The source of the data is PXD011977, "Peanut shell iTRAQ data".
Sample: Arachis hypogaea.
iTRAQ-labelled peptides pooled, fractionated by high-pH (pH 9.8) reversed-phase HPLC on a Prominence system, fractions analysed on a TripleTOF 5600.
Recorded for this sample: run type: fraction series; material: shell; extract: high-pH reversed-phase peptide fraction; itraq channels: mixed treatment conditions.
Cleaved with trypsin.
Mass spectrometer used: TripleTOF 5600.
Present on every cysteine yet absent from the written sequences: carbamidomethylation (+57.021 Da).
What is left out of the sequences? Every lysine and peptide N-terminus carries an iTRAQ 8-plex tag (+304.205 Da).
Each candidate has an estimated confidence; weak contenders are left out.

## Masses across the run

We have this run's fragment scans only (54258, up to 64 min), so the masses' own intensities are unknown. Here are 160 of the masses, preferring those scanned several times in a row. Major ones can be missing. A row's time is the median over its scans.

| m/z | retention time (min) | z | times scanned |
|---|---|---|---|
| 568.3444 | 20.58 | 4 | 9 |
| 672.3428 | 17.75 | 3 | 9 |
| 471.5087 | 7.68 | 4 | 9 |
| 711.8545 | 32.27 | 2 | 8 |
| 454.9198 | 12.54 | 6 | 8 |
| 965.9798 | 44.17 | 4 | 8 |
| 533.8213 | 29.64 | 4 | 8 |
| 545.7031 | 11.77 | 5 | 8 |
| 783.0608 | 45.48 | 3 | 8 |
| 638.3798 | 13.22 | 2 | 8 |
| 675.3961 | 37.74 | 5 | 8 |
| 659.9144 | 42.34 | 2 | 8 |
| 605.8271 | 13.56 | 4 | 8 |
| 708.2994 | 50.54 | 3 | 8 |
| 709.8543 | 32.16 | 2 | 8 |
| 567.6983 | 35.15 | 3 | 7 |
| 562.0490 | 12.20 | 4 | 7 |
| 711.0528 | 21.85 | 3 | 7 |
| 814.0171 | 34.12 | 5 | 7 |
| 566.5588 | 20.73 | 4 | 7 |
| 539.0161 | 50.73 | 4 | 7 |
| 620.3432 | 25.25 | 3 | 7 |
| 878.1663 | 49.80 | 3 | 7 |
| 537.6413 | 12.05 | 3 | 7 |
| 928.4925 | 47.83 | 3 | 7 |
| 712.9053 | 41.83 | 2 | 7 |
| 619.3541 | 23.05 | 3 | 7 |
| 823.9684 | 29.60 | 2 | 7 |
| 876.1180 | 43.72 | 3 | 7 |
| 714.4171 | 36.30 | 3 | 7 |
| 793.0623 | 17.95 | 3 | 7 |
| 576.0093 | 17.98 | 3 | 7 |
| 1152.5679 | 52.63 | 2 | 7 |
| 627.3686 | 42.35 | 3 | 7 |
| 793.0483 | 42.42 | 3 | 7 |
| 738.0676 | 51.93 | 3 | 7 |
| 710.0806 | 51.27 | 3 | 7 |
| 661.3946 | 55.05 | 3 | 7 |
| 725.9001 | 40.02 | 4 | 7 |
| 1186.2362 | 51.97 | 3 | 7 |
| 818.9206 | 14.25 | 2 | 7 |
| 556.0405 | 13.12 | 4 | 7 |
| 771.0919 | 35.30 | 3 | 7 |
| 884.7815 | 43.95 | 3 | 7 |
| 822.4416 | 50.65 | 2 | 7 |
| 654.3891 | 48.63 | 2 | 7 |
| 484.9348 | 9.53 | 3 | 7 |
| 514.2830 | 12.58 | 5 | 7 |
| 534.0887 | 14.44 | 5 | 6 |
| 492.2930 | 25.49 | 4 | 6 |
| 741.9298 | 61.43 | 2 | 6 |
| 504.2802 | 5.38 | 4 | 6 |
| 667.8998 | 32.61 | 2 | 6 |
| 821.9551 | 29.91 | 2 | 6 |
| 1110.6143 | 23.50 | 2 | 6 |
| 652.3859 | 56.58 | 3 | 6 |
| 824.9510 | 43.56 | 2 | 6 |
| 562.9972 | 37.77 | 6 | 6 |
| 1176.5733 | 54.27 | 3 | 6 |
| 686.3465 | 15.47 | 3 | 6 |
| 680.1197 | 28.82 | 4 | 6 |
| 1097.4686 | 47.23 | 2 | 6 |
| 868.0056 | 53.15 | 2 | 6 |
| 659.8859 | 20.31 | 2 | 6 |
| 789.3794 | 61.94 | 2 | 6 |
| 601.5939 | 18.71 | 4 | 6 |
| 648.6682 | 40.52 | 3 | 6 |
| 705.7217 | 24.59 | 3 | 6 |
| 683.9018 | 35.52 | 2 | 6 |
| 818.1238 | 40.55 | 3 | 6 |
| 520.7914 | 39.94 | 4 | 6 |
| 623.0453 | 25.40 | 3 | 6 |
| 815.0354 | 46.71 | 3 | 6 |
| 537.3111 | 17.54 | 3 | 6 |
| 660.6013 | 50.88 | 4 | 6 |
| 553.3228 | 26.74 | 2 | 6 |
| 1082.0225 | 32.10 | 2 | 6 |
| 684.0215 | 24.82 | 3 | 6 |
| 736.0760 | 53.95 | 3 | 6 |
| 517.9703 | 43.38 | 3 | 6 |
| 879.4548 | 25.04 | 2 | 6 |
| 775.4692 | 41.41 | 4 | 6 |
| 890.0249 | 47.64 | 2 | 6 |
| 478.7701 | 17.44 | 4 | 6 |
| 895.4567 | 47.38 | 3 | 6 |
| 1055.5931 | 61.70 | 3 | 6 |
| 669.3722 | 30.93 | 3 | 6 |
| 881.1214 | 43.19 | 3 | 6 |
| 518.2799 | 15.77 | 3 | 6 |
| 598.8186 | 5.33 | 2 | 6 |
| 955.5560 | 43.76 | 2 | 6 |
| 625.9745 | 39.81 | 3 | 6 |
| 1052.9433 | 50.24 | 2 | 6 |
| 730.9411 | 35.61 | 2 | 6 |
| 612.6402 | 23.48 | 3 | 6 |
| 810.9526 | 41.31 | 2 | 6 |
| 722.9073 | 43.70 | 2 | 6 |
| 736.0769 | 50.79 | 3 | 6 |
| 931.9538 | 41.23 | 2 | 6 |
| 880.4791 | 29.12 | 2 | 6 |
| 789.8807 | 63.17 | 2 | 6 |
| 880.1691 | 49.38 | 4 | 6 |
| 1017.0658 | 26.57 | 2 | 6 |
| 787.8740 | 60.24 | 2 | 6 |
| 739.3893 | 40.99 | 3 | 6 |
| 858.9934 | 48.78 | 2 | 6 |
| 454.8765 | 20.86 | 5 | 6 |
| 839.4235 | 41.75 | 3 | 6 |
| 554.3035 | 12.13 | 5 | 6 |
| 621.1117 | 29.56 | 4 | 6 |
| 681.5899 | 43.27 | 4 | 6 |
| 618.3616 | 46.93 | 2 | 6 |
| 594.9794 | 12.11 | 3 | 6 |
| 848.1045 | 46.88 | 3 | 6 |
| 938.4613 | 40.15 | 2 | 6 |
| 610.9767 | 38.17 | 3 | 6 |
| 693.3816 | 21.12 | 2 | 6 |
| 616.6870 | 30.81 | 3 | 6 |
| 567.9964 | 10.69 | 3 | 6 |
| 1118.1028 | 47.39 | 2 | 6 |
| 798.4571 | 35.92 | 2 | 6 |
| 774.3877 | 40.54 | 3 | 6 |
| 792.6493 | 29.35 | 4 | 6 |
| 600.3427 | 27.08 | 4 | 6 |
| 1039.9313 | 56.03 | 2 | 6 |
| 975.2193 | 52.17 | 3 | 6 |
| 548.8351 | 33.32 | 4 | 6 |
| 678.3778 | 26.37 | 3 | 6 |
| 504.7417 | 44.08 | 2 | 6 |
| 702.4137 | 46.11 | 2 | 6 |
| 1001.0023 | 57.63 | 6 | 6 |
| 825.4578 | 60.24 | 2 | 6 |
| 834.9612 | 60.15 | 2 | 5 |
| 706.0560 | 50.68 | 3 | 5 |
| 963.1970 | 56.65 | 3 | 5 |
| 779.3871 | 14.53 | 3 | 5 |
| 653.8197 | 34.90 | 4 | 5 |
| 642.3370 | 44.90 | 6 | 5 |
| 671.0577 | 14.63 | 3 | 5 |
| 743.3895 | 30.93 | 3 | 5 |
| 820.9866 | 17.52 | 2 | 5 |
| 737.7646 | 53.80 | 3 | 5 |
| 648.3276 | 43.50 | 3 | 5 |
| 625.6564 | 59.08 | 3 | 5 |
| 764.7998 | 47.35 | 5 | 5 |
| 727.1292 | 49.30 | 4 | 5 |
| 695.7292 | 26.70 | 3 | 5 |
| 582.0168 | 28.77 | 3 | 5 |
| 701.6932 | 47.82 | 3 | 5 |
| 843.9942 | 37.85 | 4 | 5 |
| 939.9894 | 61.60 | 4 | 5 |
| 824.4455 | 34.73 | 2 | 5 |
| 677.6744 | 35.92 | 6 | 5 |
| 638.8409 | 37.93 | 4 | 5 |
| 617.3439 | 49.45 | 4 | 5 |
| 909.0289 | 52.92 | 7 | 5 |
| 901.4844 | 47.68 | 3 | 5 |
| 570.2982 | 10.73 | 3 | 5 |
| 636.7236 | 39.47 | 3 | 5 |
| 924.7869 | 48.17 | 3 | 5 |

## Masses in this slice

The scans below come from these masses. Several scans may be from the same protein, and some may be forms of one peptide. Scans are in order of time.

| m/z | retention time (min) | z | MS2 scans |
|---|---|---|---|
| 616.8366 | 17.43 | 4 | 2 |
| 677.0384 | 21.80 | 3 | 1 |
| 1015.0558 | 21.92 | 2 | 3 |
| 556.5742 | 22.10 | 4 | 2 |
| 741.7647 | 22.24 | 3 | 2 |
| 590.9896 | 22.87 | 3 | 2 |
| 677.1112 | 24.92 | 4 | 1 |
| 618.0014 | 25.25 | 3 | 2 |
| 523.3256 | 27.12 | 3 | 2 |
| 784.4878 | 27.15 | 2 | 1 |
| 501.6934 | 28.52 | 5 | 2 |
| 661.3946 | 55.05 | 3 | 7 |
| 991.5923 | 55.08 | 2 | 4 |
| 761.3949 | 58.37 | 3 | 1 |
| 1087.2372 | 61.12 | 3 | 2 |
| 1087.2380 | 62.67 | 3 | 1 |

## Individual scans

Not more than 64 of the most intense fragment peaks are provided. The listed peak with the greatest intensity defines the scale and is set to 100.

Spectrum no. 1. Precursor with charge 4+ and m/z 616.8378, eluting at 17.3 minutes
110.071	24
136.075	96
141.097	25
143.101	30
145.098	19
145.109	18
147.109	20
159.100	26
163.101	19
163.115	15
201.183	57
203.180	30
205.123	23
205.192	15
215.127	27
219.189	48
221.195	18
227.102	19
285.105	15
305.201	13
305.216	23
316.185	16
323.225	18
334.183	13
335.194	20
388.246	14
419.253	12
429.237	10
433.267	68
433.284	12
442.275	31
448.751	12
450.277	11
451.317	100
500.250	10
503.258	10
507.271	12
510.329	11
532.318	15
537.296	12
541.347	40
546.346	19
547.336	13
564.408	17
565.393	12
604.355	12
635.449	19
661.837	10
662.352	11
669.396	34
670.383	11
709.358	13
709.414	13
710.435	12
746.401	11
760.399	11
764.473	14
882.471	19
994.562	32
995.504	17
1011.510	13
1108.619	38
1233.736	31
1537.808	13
Best match: HVQPEVNVDQSYEALK (99%)
Protein: Bromo domain-containing protein (Ahy_A03g016659, A0A445E3X5)
Explained peaks:
451.317 y1
564.408 y2
635.449 y3
764.473 y4
442.275 b1
541.347 b2
669.396 b3
994.562 b6
1108.619 b7
604.355 b8++
1537.808 b11
760.399 b11-H2O++
110.071 imm. H
136.075 imm. Y
305.216 cleaved tag

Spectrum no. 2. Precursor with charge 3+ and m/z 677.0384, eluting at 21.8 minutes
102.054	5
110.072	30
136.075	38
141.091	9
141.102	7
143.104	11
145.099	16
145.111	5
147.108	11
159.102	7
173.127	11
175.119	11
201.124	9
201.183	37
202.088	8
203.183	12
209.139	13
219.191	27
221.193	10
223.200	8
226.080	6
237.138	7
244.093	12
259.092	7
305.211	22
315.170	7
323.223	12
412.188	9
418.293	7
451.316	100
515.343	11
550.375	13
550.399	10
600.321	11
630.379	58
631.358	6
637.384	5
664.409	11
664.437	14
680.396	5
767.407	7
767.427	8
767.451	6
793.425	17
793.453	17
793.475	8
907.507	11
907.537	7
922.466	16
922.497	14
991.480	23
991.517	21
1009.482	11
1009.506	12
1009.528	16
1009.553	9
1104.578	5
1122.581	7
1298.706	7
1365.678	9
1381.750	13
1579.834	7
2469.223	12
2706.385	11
Best match: PLDYESINENVK (99%)
Protein: Aminotransferase class I/classII large domain-containing protein (Ahy_A05g025185, A0A444Z767)
Explained peaks:
451.316 y1
664.437 y3
793.475 y4
907.507 y5
515.343 b2
630.379 b3
793.453 b4
922.497 b5
1009.506 b6
1122.581 b7
1365.678 b9
1381.750 y9-H2O
991.517 b6-H2O
1104.578 b7-H2O
102.054 imm. E
136.075 imm. Y
305.211 cleaved tag

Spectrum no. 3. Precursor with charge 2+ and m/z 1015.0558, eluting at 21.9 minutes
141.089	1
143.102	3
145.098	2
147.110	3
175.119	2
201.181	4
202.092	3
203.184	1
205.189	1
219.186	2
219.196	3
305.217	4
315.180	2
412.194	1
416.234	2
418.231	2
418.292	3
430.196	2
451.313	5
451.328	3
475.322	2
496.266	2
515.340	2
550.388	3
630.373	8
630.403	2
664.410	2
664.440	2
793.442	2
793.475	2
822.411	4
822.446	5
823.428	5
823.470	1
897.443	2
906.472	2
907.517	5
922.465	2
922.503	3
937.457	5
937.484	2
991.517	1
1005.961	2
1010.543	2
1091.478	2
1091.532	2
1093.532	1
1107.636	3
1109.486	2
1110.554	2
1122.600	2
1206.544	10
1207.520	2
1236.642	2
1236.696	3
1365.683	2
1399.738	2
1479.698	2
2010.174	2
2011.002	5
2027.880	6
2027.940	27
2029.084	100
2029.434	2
The same neutral mass as scan 2, at another charge and at about the same time. The peaks in common include scan 2's b3, b4, b7, b9, y1, y3, y4 and y5.
Best match: PLDYESINENVK (99%)
Protein: Aminotransferase class I/classII large domain-containing protein (Ahy_A05g025185, A0A444Z767)
Explained peaks:
451.313 y1
550.388 y2
664.440 y3
793.475 y4
907.517 y5
1107.636 y7
1236.696 y8
1399.738 y9
515.340 b2
630.373 b3
793.442 b4
1122.600 b7
1236.642 b8
1365.683 b9
991.517 b6-H2O

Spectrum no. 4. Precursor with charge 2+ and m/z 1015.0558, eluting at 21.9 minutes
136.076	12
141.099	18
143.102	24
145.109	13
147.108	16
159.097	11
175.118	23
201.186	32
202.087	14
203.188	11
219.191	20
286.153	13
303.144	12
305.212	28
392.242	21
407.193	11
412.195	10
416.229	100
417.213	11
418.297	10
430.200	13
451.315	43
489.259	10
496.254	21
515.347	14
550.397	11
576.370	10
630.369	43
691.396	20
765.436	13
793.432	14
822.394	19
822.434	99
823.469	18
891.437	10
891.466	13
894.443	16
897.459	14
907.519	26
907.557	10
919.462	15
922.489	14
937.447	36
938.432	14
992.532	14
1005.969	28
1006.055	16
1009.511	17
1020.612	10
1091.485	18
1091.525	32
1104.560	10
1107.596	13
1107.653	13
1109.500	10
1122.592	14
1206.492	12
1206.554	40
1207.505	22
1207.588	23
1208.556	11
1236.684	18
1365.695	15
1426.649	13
Same precursor as scan 3 and at about the same time. The peaks in common include scan 3's b3, b4, b7, b9, y1, y2, y5 and y8.
Best match: PLDYESINENVK (99%)
Protein: Aminotransferase class I/classII large domain-containing protein (Ahy_A05g025185, A0A444Z767)
Explained peaks:
451.315 y1
550.397 y2
907.519 y5
1020.612 y6
1236.684 y8
515.347 b2
630.369 b3
793.432 b4
922.489 b5
1009.511 b6
1122.592 b7
1365.695 b9
1006.055 parent-H2O++
136.076 imm. Y
305.212 cleaved tag

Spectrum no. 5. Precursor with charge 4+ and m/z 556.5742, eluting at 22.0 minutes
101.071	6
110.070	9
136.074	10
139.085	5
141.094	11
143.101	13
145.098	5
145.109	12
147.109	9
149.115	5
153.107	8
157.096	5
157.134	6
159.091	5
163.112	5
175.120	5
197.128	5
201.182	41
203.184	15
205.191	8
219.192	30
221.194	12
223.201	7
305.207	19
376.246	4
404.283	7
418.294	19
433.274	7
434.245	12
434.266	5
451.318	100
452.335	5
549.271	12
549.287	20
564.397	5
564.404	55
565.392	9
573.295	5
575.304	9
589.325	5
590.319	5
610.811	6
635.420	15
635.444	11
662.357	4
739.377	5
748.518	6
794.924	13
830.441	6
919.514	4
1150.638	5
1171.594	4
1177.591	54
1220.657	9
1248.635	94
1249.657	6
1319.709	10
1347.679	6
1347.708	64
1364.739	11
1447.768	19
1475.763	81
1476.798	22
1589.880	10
Best match: EDITREEAVQLALK (99%)
Protein: Proteasome subunit alpha type (Ahy_B04g071125, A0A444ZK37)
Explained peaks:
451.318 y1
564.404 y2
635.444 y3
748.518 y4
549.287 b2
662.357 b3
919.514 b5
1177.591 b7
1248.635 b8
1347.708 b9
1475.763 b10
794.924 b11++
830.441 b12++
1319.709 a9
1447.768 a10
101.071 imm. Q

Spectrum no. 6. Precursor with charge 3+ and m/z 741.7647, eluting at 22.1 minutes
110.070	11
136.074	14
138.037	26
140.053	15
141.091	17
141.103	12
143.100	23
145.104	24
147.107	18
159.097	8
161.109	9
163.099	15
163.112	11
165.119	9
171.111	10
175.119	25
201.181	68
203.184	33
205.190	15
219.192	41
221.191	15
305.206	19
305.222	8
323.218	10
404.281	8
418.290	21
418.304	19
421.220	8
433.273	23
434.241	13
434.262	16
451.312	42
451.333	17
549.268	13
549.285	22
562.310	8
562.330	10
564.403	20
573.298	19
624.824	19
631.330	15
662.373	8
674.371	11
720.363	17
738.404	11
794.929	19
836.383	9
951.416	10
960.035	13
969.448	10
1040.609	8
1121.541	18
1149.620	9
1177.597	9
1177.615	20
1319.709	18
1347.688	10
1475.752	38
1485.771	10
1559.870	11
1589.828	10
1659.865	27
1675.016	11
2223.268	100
The same neutral mass as scan 5, in a different charge state and at about the same time. Shared peaks include that scan's b2, b7, b9, b10, b11++, y1 and y2.
Best match: EDITREEAVQLALK (99%)
Protein: Proteasome subunit alpha type (Ahy_B04g071125, A0A444ZK37)
Explained peaks:
451.312 y1
564.403 y2
1675.016 y12
434.262 b1
549.285 b2
662.373 b3
1177.597 b7
624.824 b8++
1347.688 b9
1475.752 b10
794.929 b11++
1659.865 b12
1319.709 a9

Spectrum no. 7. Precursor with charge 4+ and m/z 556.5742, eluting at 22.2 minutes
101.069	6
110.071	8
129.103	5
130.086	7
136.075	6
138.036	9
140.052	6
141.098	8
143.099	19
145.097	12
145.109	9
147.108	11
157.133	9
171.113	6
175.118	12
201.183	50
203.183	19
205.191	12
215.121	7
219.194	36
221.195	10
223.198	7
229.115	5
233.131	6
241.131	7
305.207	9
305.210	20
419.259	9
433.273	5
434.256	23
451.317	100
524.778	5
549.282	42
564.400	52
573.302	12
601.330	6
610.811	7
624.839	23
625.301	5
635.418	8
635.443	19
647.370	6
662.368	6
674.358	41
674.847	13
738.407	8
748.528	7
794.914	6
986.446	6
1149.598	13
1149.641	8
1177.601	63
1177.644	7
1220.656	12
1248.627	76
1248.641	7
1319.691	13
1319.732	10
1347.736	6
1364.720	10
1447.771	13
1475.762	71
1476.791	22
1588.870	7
Same precursor as scan 5 and at about the same time. The peaks in common include that scan's b7, b8, b10, b11++, y1, y2, y3 and y4.
Best match: EDITREEAVQLALK (99%)
Protein: Proteasome subunit alpha type (Ahy_B04g071125, A0A444ZK37)
Explained peaks:
451.317 y1
564.400 y2
635.443 y3
748.528 y4
434.256 b1
549.282 b2
662.368 b3
524.778 b6++
1177.601 b7
1248.641 b8
674.358 b9++
1475.762 b10
1588.870 b11
794.914 b11++
1447.771 a10
171.113 AV internal

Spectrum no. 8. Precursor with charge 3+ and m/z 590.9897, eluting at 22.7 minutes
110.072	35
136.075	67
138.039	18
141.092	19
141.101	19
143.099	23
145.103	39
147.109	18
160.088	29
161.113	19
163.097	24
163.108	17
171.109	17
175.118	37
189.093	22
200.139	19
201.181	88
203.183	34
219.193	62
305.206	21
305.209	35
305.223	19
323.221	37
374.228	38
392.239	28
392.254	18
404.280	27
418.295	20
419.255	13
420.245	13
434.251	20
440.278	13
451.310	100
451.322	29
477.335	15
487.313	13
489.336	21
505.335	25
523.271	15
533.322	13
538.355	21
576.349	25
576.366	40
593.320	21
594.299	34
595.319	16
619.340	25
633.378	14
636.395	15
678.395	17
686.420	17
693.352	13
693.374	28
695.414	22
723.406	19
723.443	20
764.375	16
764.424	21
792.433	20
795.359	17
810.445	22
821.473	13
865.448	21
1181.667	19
Best match: no confident match

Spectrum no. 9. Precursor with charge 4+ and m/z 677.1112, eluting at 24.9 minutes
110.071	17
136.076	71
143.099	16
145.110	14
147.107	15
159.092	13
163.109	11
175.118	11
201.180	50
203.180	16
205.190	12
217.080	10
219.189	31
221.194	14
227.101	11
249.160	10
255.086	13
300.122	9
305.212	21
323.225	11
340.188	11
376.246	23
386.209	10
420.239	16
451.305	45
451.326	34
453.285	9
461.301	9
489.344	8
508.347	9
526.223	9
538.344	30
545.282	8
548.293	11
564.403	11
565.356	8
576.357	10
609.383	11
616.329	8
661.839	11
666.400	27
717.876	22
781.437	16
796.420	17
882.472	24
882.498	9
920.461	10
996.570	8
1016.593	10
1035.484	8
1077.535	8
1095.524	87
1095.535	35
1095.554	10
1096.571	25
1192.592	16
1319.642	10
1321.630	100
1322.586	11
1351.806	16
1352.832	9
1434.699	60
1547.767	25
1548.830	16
Best match: RDGYPSDPELIYLTDGASK (99%)
Protein: Aminotransferase class I/classII large domain-containing protein (Ahy_A05g025185, A0A444Z767)
Explained peaks:
451.326 y1
538.344 y2
609.383 y3
666.400 y4
781.437 y5
882.472 y6
796.420 b4
1095.535 b7
1192.592 b8
1321.630 b9
1434.699 b10
717.876 b10++
616.329 b3-NH3
1077.535 b7-H2O
340.188 PEL internal
136.076 imm. Y
305.212 cleaved tag

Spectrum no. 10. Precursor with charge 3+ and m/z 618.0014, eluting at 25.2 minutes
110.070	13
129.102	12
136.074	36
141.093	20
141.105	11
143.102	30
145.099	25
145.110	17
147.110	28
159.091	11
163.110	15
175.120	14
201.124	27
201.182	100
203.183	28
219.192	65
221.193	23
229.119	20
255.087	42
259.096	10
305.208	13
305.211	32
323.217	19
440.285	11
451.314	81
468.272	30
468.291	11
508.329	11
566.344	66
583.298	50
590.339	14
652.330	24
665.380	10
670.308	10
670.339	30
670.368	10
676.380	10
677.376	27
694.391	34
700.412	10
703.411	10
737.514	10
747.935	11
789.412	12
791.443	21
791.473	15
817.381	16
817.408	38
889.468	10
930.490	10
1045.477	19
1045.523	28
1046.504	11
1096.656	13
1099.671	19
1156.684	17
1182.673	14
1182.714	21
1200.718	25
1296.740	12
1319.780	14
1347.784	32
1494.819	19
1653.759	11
Best match: YN[Deamidated]SFIDLQDK (99%)
Protein: phenylalanine--tRNA ligase (Ahy_B01g056531, A0A445AZ48)
Explained peaks:
451.314 y1
566.344 y2
694.391 y3
1182.673 y7
468.272 b1
583.298 b2
670.339 b3
817.408 b4
930.490 b5
1045.523 b6
676.380 y3-H2O
677.376 y3-NH3
652.330 b3-H2O
440.285 a1
789.412 a4
136.074 imm. Y
305.211 cleaved tag

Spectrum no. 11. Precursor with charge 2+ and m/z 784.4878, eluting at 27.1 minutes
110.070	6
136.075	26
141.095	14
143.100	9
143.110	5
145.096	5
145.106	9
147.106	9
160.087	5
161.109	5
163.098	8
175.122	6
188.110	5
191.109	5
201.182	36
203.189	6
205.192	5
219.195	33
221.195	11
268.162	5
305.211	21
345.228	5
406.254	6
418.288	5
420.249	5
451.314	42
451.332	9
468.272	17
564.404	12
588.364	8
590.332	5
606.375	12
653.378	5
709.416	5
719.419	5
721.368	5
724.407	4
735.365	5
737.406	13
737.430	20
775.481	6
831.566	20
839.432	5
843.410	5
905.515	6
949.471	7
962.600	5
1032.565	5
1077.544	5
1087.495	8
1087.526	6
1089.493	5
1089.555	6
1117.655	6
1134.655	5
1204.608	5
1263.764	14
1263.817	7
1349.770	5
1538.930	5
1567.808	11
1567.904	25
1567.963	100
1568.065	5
Best match: TSLMPGILK (99%)
Protein: phenylalanine--tRNA ligase (Ahy_B01g056531, A0A445AZ48)
Explained peaks:
451.314 y1
564.404 y2
831.566 y5
962.600 y6
406.254 b1
606.375 b3
737.406 b4
1117.655 b8
588.364 b3-H2O
719.419 b4-H2O
709.416 a4
775.481 parent-H2O++
1567.963 parent
305.211 cleaved tag

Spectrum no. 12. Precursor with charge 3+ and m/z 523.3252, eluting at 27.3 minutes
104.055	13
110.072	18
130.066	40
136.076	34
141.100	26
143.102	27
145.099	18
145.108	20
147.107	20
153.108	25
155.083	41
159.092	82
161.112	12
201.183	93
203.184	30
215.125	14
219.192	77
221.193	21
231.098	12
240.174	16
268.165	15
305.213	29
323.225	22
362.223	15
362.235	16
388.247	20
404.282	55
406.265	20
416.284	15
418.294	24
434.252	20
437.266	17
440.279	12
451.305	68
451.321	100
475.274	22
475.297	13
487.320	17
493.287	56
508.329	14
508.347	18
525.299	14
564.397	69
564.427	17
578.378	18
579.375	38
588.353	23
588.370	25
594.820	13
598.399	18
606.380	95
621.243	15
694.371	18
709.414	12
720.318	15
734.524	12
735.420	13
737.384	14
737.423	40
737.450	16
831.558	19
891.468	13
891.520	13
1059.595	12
Same neutral mass as scan 11, at another charge and at about the same time. Recurring here: that scan's b3, b4, y1, y2 and y5.
Best match: TSLMPGILK (99%)
Protein: phenylalanine--tRNA ligase (Ahy_B01g056531, A0A445AZ48)
Explained peaks:
451.321 y1
564.397 y2
831.558 y5
416.284 y5++
388.247 y8+++
406.265 b1
493.287 b2
606.380 b3
737.423 b4
475.274 b2-H2O
588.370 b3-H2O
578.378 a3
268.165 PGI internal
104.055 imm. M
305.213 cleaved tag

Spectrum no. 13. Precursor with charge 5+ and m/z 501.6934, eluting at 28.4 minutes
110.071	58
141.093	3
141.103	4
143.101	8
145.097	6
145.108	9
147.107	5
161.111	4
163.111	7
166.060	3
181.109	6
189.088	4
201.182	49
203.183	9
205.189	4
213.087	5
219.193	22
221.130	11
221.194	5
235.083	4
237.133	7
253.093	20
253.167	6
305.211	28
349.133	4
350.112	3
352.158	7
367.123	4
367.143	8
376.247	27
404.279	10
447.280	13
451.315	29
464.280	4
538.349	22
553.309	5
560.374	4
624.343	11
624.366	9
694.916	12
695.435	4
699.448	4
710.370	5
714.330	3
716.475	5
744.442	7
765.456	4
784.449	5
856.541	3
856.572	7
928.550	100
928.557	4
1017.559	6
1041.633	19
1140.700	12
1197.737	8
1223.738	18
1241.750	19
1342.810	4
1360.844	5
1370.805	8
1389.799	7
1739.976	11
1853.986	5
Best match: AAIRPDIVTFVHDNISK (99%)
Protein: Large ribosomal subunit protein uL4 C-terminal domain-containing protein (Ahy_A02g007175, A0A445EBZ3)
Explained peaks:
451.315 y1
538.349 y2
1017.559 y6
376.247 b1
447.280 b2
560.374 b3
716.475 b4
928.550 b6
1041.633 b7
1140.700 b8
1241.750 b9
694.916 b10++
744.442 b11++
1739.976 b13
1853.986 b14
699.448 b4-NH3
1223.738 b9-H2O
1370.805 b10-H2O
213.087 PD internal
237.133 VH internal
253.093 HD internal
352.158 VHD internal
110.071 imm. H
305.211 cleaved tag

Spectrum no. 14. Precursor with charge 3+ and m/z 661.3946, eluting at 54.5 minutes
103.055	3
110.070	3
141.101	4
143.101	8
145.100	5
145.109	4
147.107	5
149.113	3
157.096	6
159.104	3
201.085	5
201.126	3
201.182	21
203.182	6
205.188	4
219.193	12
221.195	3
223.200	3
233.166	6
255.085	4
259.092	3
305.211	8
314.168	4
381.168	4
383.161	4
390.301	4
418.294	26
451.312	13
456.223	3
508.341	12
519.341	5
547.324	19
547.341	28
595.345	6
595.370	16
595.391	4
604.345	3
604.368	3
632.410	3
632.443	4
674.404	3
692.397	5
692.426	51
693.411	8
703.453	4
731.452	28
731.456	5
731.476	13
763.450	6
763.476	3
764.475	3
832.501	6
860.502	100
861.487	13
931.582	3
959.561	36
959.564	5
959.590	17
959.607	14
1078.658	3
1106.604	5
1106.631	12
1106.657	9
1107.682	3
Best match: LELAEVFLAPSGK (99%)
Protein: Proteasome subunit alpha type (Ahy_B04g071125, A0A444ZK37)
Explained peaks:
451.312 y1
508.341 y2
595.370 y3
692.426 y4
763.450 y5
418.294 b1
547.341 b2
731.456 b4
860.502 b5
959.564 b6
1106.631 b7
674.404 y4-H2O
390.301 a1
519.341 a2
832.501 a5
201.085 AE internal
314.168 ELA internal
305.211 cleaved tag

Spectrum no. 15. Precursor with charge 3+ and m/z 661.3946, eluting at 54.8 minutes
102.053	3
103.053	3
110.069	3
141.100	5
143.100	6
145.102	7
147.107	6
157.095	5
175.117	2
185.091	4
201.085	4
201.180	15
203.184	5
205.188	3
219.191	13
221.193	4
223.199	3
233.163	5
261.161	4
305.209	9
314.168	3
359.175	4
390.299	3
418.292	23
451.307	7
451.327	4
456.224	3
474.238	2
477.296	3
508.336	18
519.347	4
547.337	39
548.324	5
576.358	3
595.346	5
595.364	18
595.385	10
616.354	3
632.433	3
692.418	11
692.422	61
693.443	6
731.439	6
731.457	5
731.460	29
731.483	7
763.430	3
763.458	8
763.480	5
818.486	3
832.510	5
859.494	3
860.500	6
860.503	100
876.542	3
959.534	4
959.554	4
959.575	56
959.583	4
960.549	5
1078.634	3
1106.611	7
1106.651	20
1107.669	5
Same precursor as scan 14 and at about the same time. Recurring here: that scan's b4, b5, b6, b7, y2, y3, y4 and y5.
Best match: LELAEVFLAPSGK (99%)
Protein: Proteasome subunit alpha type (Ahy_B04g071125, A0A444ZK37)
Explained peaks:
451.327 y1
508.336 y2
595.364 y3
692.422 y4
763.458 y5
876.542 y6
418.292 b1
547.337 b2
731.460 b4
860.503 b5
959.575 b6
1106.651 b7
390.299 a1
519.347 a2
632.433 a3
832.510 a5
1078.634 a7
157.095 PS-CO internal
185.091 PS internal
201.085 AE internal
233.163 FL-CO internal
261.161 FL internal
314.168 ELA internal
102.053 imm. E
305.209 cleaved tag

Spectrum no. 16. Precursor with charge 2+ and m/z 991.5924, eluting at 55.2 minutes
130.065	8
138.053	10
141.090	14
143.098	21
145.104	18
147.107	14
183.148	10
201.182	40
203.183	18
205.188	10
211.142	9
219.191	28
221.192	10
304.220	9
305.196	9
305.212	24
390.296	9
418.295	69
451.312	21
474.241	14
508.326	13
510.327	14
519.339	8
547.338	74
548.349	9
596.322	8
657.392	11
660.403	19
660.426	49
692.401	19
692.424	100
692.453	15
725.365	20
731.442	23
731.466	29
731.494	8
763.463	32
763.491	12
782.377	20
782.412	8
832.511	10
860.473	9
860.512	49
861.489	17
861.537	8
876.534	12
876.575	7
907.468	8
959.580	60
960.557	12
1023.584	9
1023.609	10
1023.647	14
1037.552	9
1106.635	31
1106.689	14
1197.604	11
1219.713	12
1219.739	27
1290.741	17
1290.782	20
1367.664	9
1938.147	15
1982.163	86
The same neutral mass as scan 14, in a different charge state. Recurring here: that scan's b2, b4, b5, b6, b7, y1, y4 and y5.
Best match: LELAEVFLAPSGK (99%)
Protein: Proteasome subunit alpha type (Ahy_B04g071125, A0A444ZK37)
Explained peaks:
451.312 y1
692.424 y4
763.463 y5
876.534 y6
1023.609 y7
418.295 b1
547.338 b2
660.426 b3
731.466 b4
860.512 b5
959.580 b6
1106.635 b7
1219.713 b8
1290.741 b9
390.296 a1
519.339 a2
832.511 a5
1982.163 parent
305.212 cleaved tag

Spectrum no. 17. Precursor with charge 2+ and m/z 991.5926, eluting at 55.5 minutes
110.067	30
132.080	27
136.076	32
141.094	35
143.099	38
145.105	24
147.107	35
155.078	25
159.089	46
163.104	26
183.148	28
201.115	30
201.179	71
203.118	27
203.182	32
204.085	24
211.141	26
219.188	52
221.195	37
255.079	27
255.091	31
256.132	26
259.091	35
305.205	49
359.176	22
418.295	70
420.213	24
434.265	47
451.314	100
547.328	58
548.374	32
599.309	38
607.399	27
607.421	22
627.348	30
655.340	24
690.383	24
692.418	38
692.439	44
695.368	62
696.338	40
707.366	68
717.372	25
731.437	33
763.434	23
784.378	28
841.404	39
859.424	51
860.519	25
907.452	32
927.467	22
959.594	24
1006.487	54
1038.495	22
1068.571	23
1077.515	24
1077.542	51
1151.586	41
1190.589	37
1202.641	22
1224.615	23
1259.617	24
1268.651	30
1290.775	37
Same precursor as scan 16 and at about the same time. Recurring here: scan 16's b1, b5, y1 and y4.
Best match: LELAEVFLAPSGK (90%)
Protein: Proteasome subunit alpha type (Ahy_B04g071125, A0A444ZK37)
Explained peaks:
451.314 y1
692.418 y4
418.295 b1
860.519 b5
1290.775 b9

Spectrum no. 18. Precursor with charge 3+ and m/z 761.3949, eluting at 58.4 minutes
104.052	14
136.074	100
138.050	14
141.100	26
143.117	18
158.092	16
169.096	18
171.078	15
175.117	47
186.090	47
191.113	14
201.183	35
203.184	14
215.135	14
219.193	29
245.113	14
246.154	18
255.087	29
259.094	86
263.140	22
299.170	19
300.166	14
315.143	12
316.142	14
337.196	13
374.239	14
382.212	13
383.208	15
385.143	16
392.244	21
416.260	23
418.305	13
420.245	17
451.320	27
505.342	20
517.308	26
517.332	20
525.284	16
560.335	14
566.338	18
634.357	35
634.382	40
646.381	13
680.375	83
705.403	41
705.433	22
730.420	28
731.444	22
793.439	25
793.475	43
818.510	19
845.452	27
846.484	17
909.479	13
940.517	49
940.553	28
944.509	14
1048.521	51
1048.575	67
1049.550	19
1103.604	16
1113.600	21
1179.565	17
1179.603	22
Best match: SLEALDDMYFLYTGIAR (99%)
Protein: Uncharacterized protein (Ahy_A01g000225, A0A445EJL5)
Explained peaks:
175.117 y1
246.154 y2
416.260 y4
517.308 y5
680.375 y6
940.517 y8
1103.604 y9
392.244 b1
634.382 b3
705.403 b4
1179.603 b8
158.092 y1-NH3
104.052 imm. M
136.074 imm. Y

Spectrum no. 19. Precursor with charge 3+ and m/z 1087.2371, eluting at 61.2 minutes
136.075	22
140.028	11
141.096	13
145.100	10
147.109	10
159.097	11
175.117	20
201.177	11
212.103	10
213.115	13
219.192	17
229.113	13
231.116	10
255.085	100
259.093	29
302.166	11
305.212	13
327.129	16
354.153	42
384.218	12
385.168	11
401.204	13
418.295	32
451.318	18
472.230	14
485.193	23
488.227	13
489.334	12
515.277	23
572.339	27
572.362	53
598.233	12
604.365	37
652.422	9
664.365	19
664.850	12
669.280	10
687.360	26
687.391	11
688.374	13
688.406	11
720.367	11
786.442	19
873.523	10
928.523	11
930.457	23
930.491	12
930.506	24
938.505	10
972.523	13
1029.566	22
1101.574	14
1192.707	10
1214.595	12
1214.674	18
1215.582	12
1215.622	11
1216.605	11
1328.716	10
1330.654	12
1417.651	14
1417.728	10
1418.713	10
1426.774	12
Best match: LGEPNDVANLVGFLVSDGGEWVN[Deamidated]GQVIR (98%)
Protein: Short-chain type dehydrogenase/reductase (Ahy_A06g029271, A0A445CT13)
Explained peaks:
175.117 y1
572.362 y5
687.391 y6
786.442 y7
972.523 y8
1101.574 y9
1215.622 y11
1330.654 y12
1417.651 y13
418.295 b1
604.365 b3
930.491 b6
1029.566 b7
1426.774 b11
1214.595 y23-NH3++
327.129 PND internal
305.212 cleaved tag

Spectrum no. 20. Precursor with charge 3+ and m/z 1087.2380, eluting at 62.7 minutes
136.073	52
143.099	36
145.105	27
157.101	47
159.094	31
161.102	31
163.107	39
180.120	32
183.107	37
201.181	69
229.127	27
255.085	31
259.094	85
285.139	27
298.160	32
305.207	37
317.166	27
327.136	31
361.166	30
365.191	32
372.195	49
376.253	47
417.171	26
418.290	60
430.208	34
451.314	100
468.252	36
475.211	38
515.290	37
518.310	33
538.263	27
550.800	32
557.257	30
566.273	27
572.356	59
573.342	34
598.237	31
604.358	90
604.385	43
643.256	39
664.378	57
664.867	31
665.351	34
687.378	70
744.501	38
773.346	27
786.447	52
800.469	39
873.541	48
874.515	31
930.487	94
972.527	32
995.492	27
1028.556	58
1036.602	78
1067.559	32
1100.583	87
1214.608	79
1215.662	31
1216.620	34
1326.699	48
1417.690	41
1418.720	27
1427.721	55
Same precursor as scan 19. Recurring here: scan 19's b1, b3, b6, y5, y6, y7 and y8.
Best match: LGEPNDVANLVGFLVSDGGEWVN[Deamidated]GQVIR (85%)
Protein: Short-chain type dehydrogenase/reductase (Ahy_A06g029271, A0A445CT13)
Explained peaks:
572.356 y5
687.378 y6
786.447 y7
972.527 y8
1417.690 y13
418.290 b1
604.358 b3
930.487 b6
1100.583 b8
1214.608 b9
159.094 imm. W

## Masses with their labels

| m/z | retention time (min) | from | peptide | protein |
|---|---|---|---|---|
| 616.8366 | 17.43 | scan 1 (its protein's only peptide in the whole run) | HVQPEVNVDQSYEALK | Bromo domain-containing protein (A0A445E3X5) (rests on one peptide) |
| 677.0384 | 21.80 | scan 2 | PLDYESINENVK | Aminotransferase class I/classII large domain-containing protein (A0A444Z767) |
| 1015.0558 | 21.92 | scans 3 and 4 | PLDYESINENVK | Aminotransferase class I/classII large domain-containing protein (A0A444Z767) |
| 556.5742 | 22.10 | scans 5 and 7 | EDITREEAVQLALK | Proteasome subunit alpha type (A0A444ZK37) |
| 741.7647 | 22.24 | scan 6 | EDITREEAVQLALK | Proteasome subunit alpha type (A0A444ZK37) |
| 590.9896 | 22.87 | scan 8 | not assigned | - |
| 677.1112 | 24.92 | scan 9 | RDGYPSDPELIYLTDGASK | Aminotransferase class I/classII large domain-containing protein (A0A444Z767) |
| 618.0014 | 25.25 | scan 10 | YN[Deamidated]SFIDLQDK | phenylalanine--tRNA ligase (A0A445AZ48) |
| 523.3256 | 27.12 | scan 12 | TSLMPGILK | phenylalanine--tRNA ligase (A0A445AZ48) |
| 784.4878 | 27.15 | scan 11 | TSLMPGILK | phenylalanine--tRNA ligase (A0A445AZ48) |
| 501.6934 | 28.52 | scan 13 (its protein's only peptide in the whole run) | AAIRPDIVTFVHDNISK | Large ribosomal subunit protein uL4 C-terminal domain-containing protein (A0A445EBZ3) (rests on one peptide) |
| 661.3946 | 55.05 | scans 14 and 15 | LELAEVFLAPSGK | Proteasome subunit alpha type (A0A444ZK37) |
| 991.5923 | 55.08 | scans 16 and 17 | LELAEVFLAPSGK | Proteasome subunit alpha type (A0A444ZK37) |
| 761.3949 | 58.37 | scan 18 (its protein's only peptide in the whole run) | SLEALDDMYFLYTGIAR | Uncharacterized protein (A0A445EJL5) (rests on one peptide) |
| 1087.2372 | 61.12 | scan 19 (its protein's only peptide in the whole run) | LGEPNDVANLVGFLVSDGGEWVN[Deamidated]GQVIR | Short-chain type dehydrogenase/reductase (A0A445CT13) (rests on one peptide) |
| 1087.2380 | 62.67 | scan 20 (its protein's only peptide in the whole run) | LGEPNDVANLVGFLVSDGGEWVN[Deamidated]GQVIR | Short-chain type dehydrogenase/reductase (A0A445CT13) (rests on one peptide) |

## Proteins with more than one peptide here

- Scans 2, 3, 4 and 9: 2 peptides of Aminotransferase class I/classII large domain-containing protein (Ahy_A05g025185, A0A444Z767). These scans cover residues 5-16 and 123-141 of its 481 residues.
- Scans 5, 6, 7, 14, 15, 16 and 17: 2 peptides of Proteasome subunit alpha type (Ahy_B04g071125, A0A444ZK37). These scans cover residues 181-194 and 210-222 of its 250 residues.
- Scans 10, 11 and 12: 2 peptides of phenylalanine--tRNA ligase (Ahy_B01g056531, A0A445AZ48). These scans cover residues 139-148 and 465-473 of its 615 residues.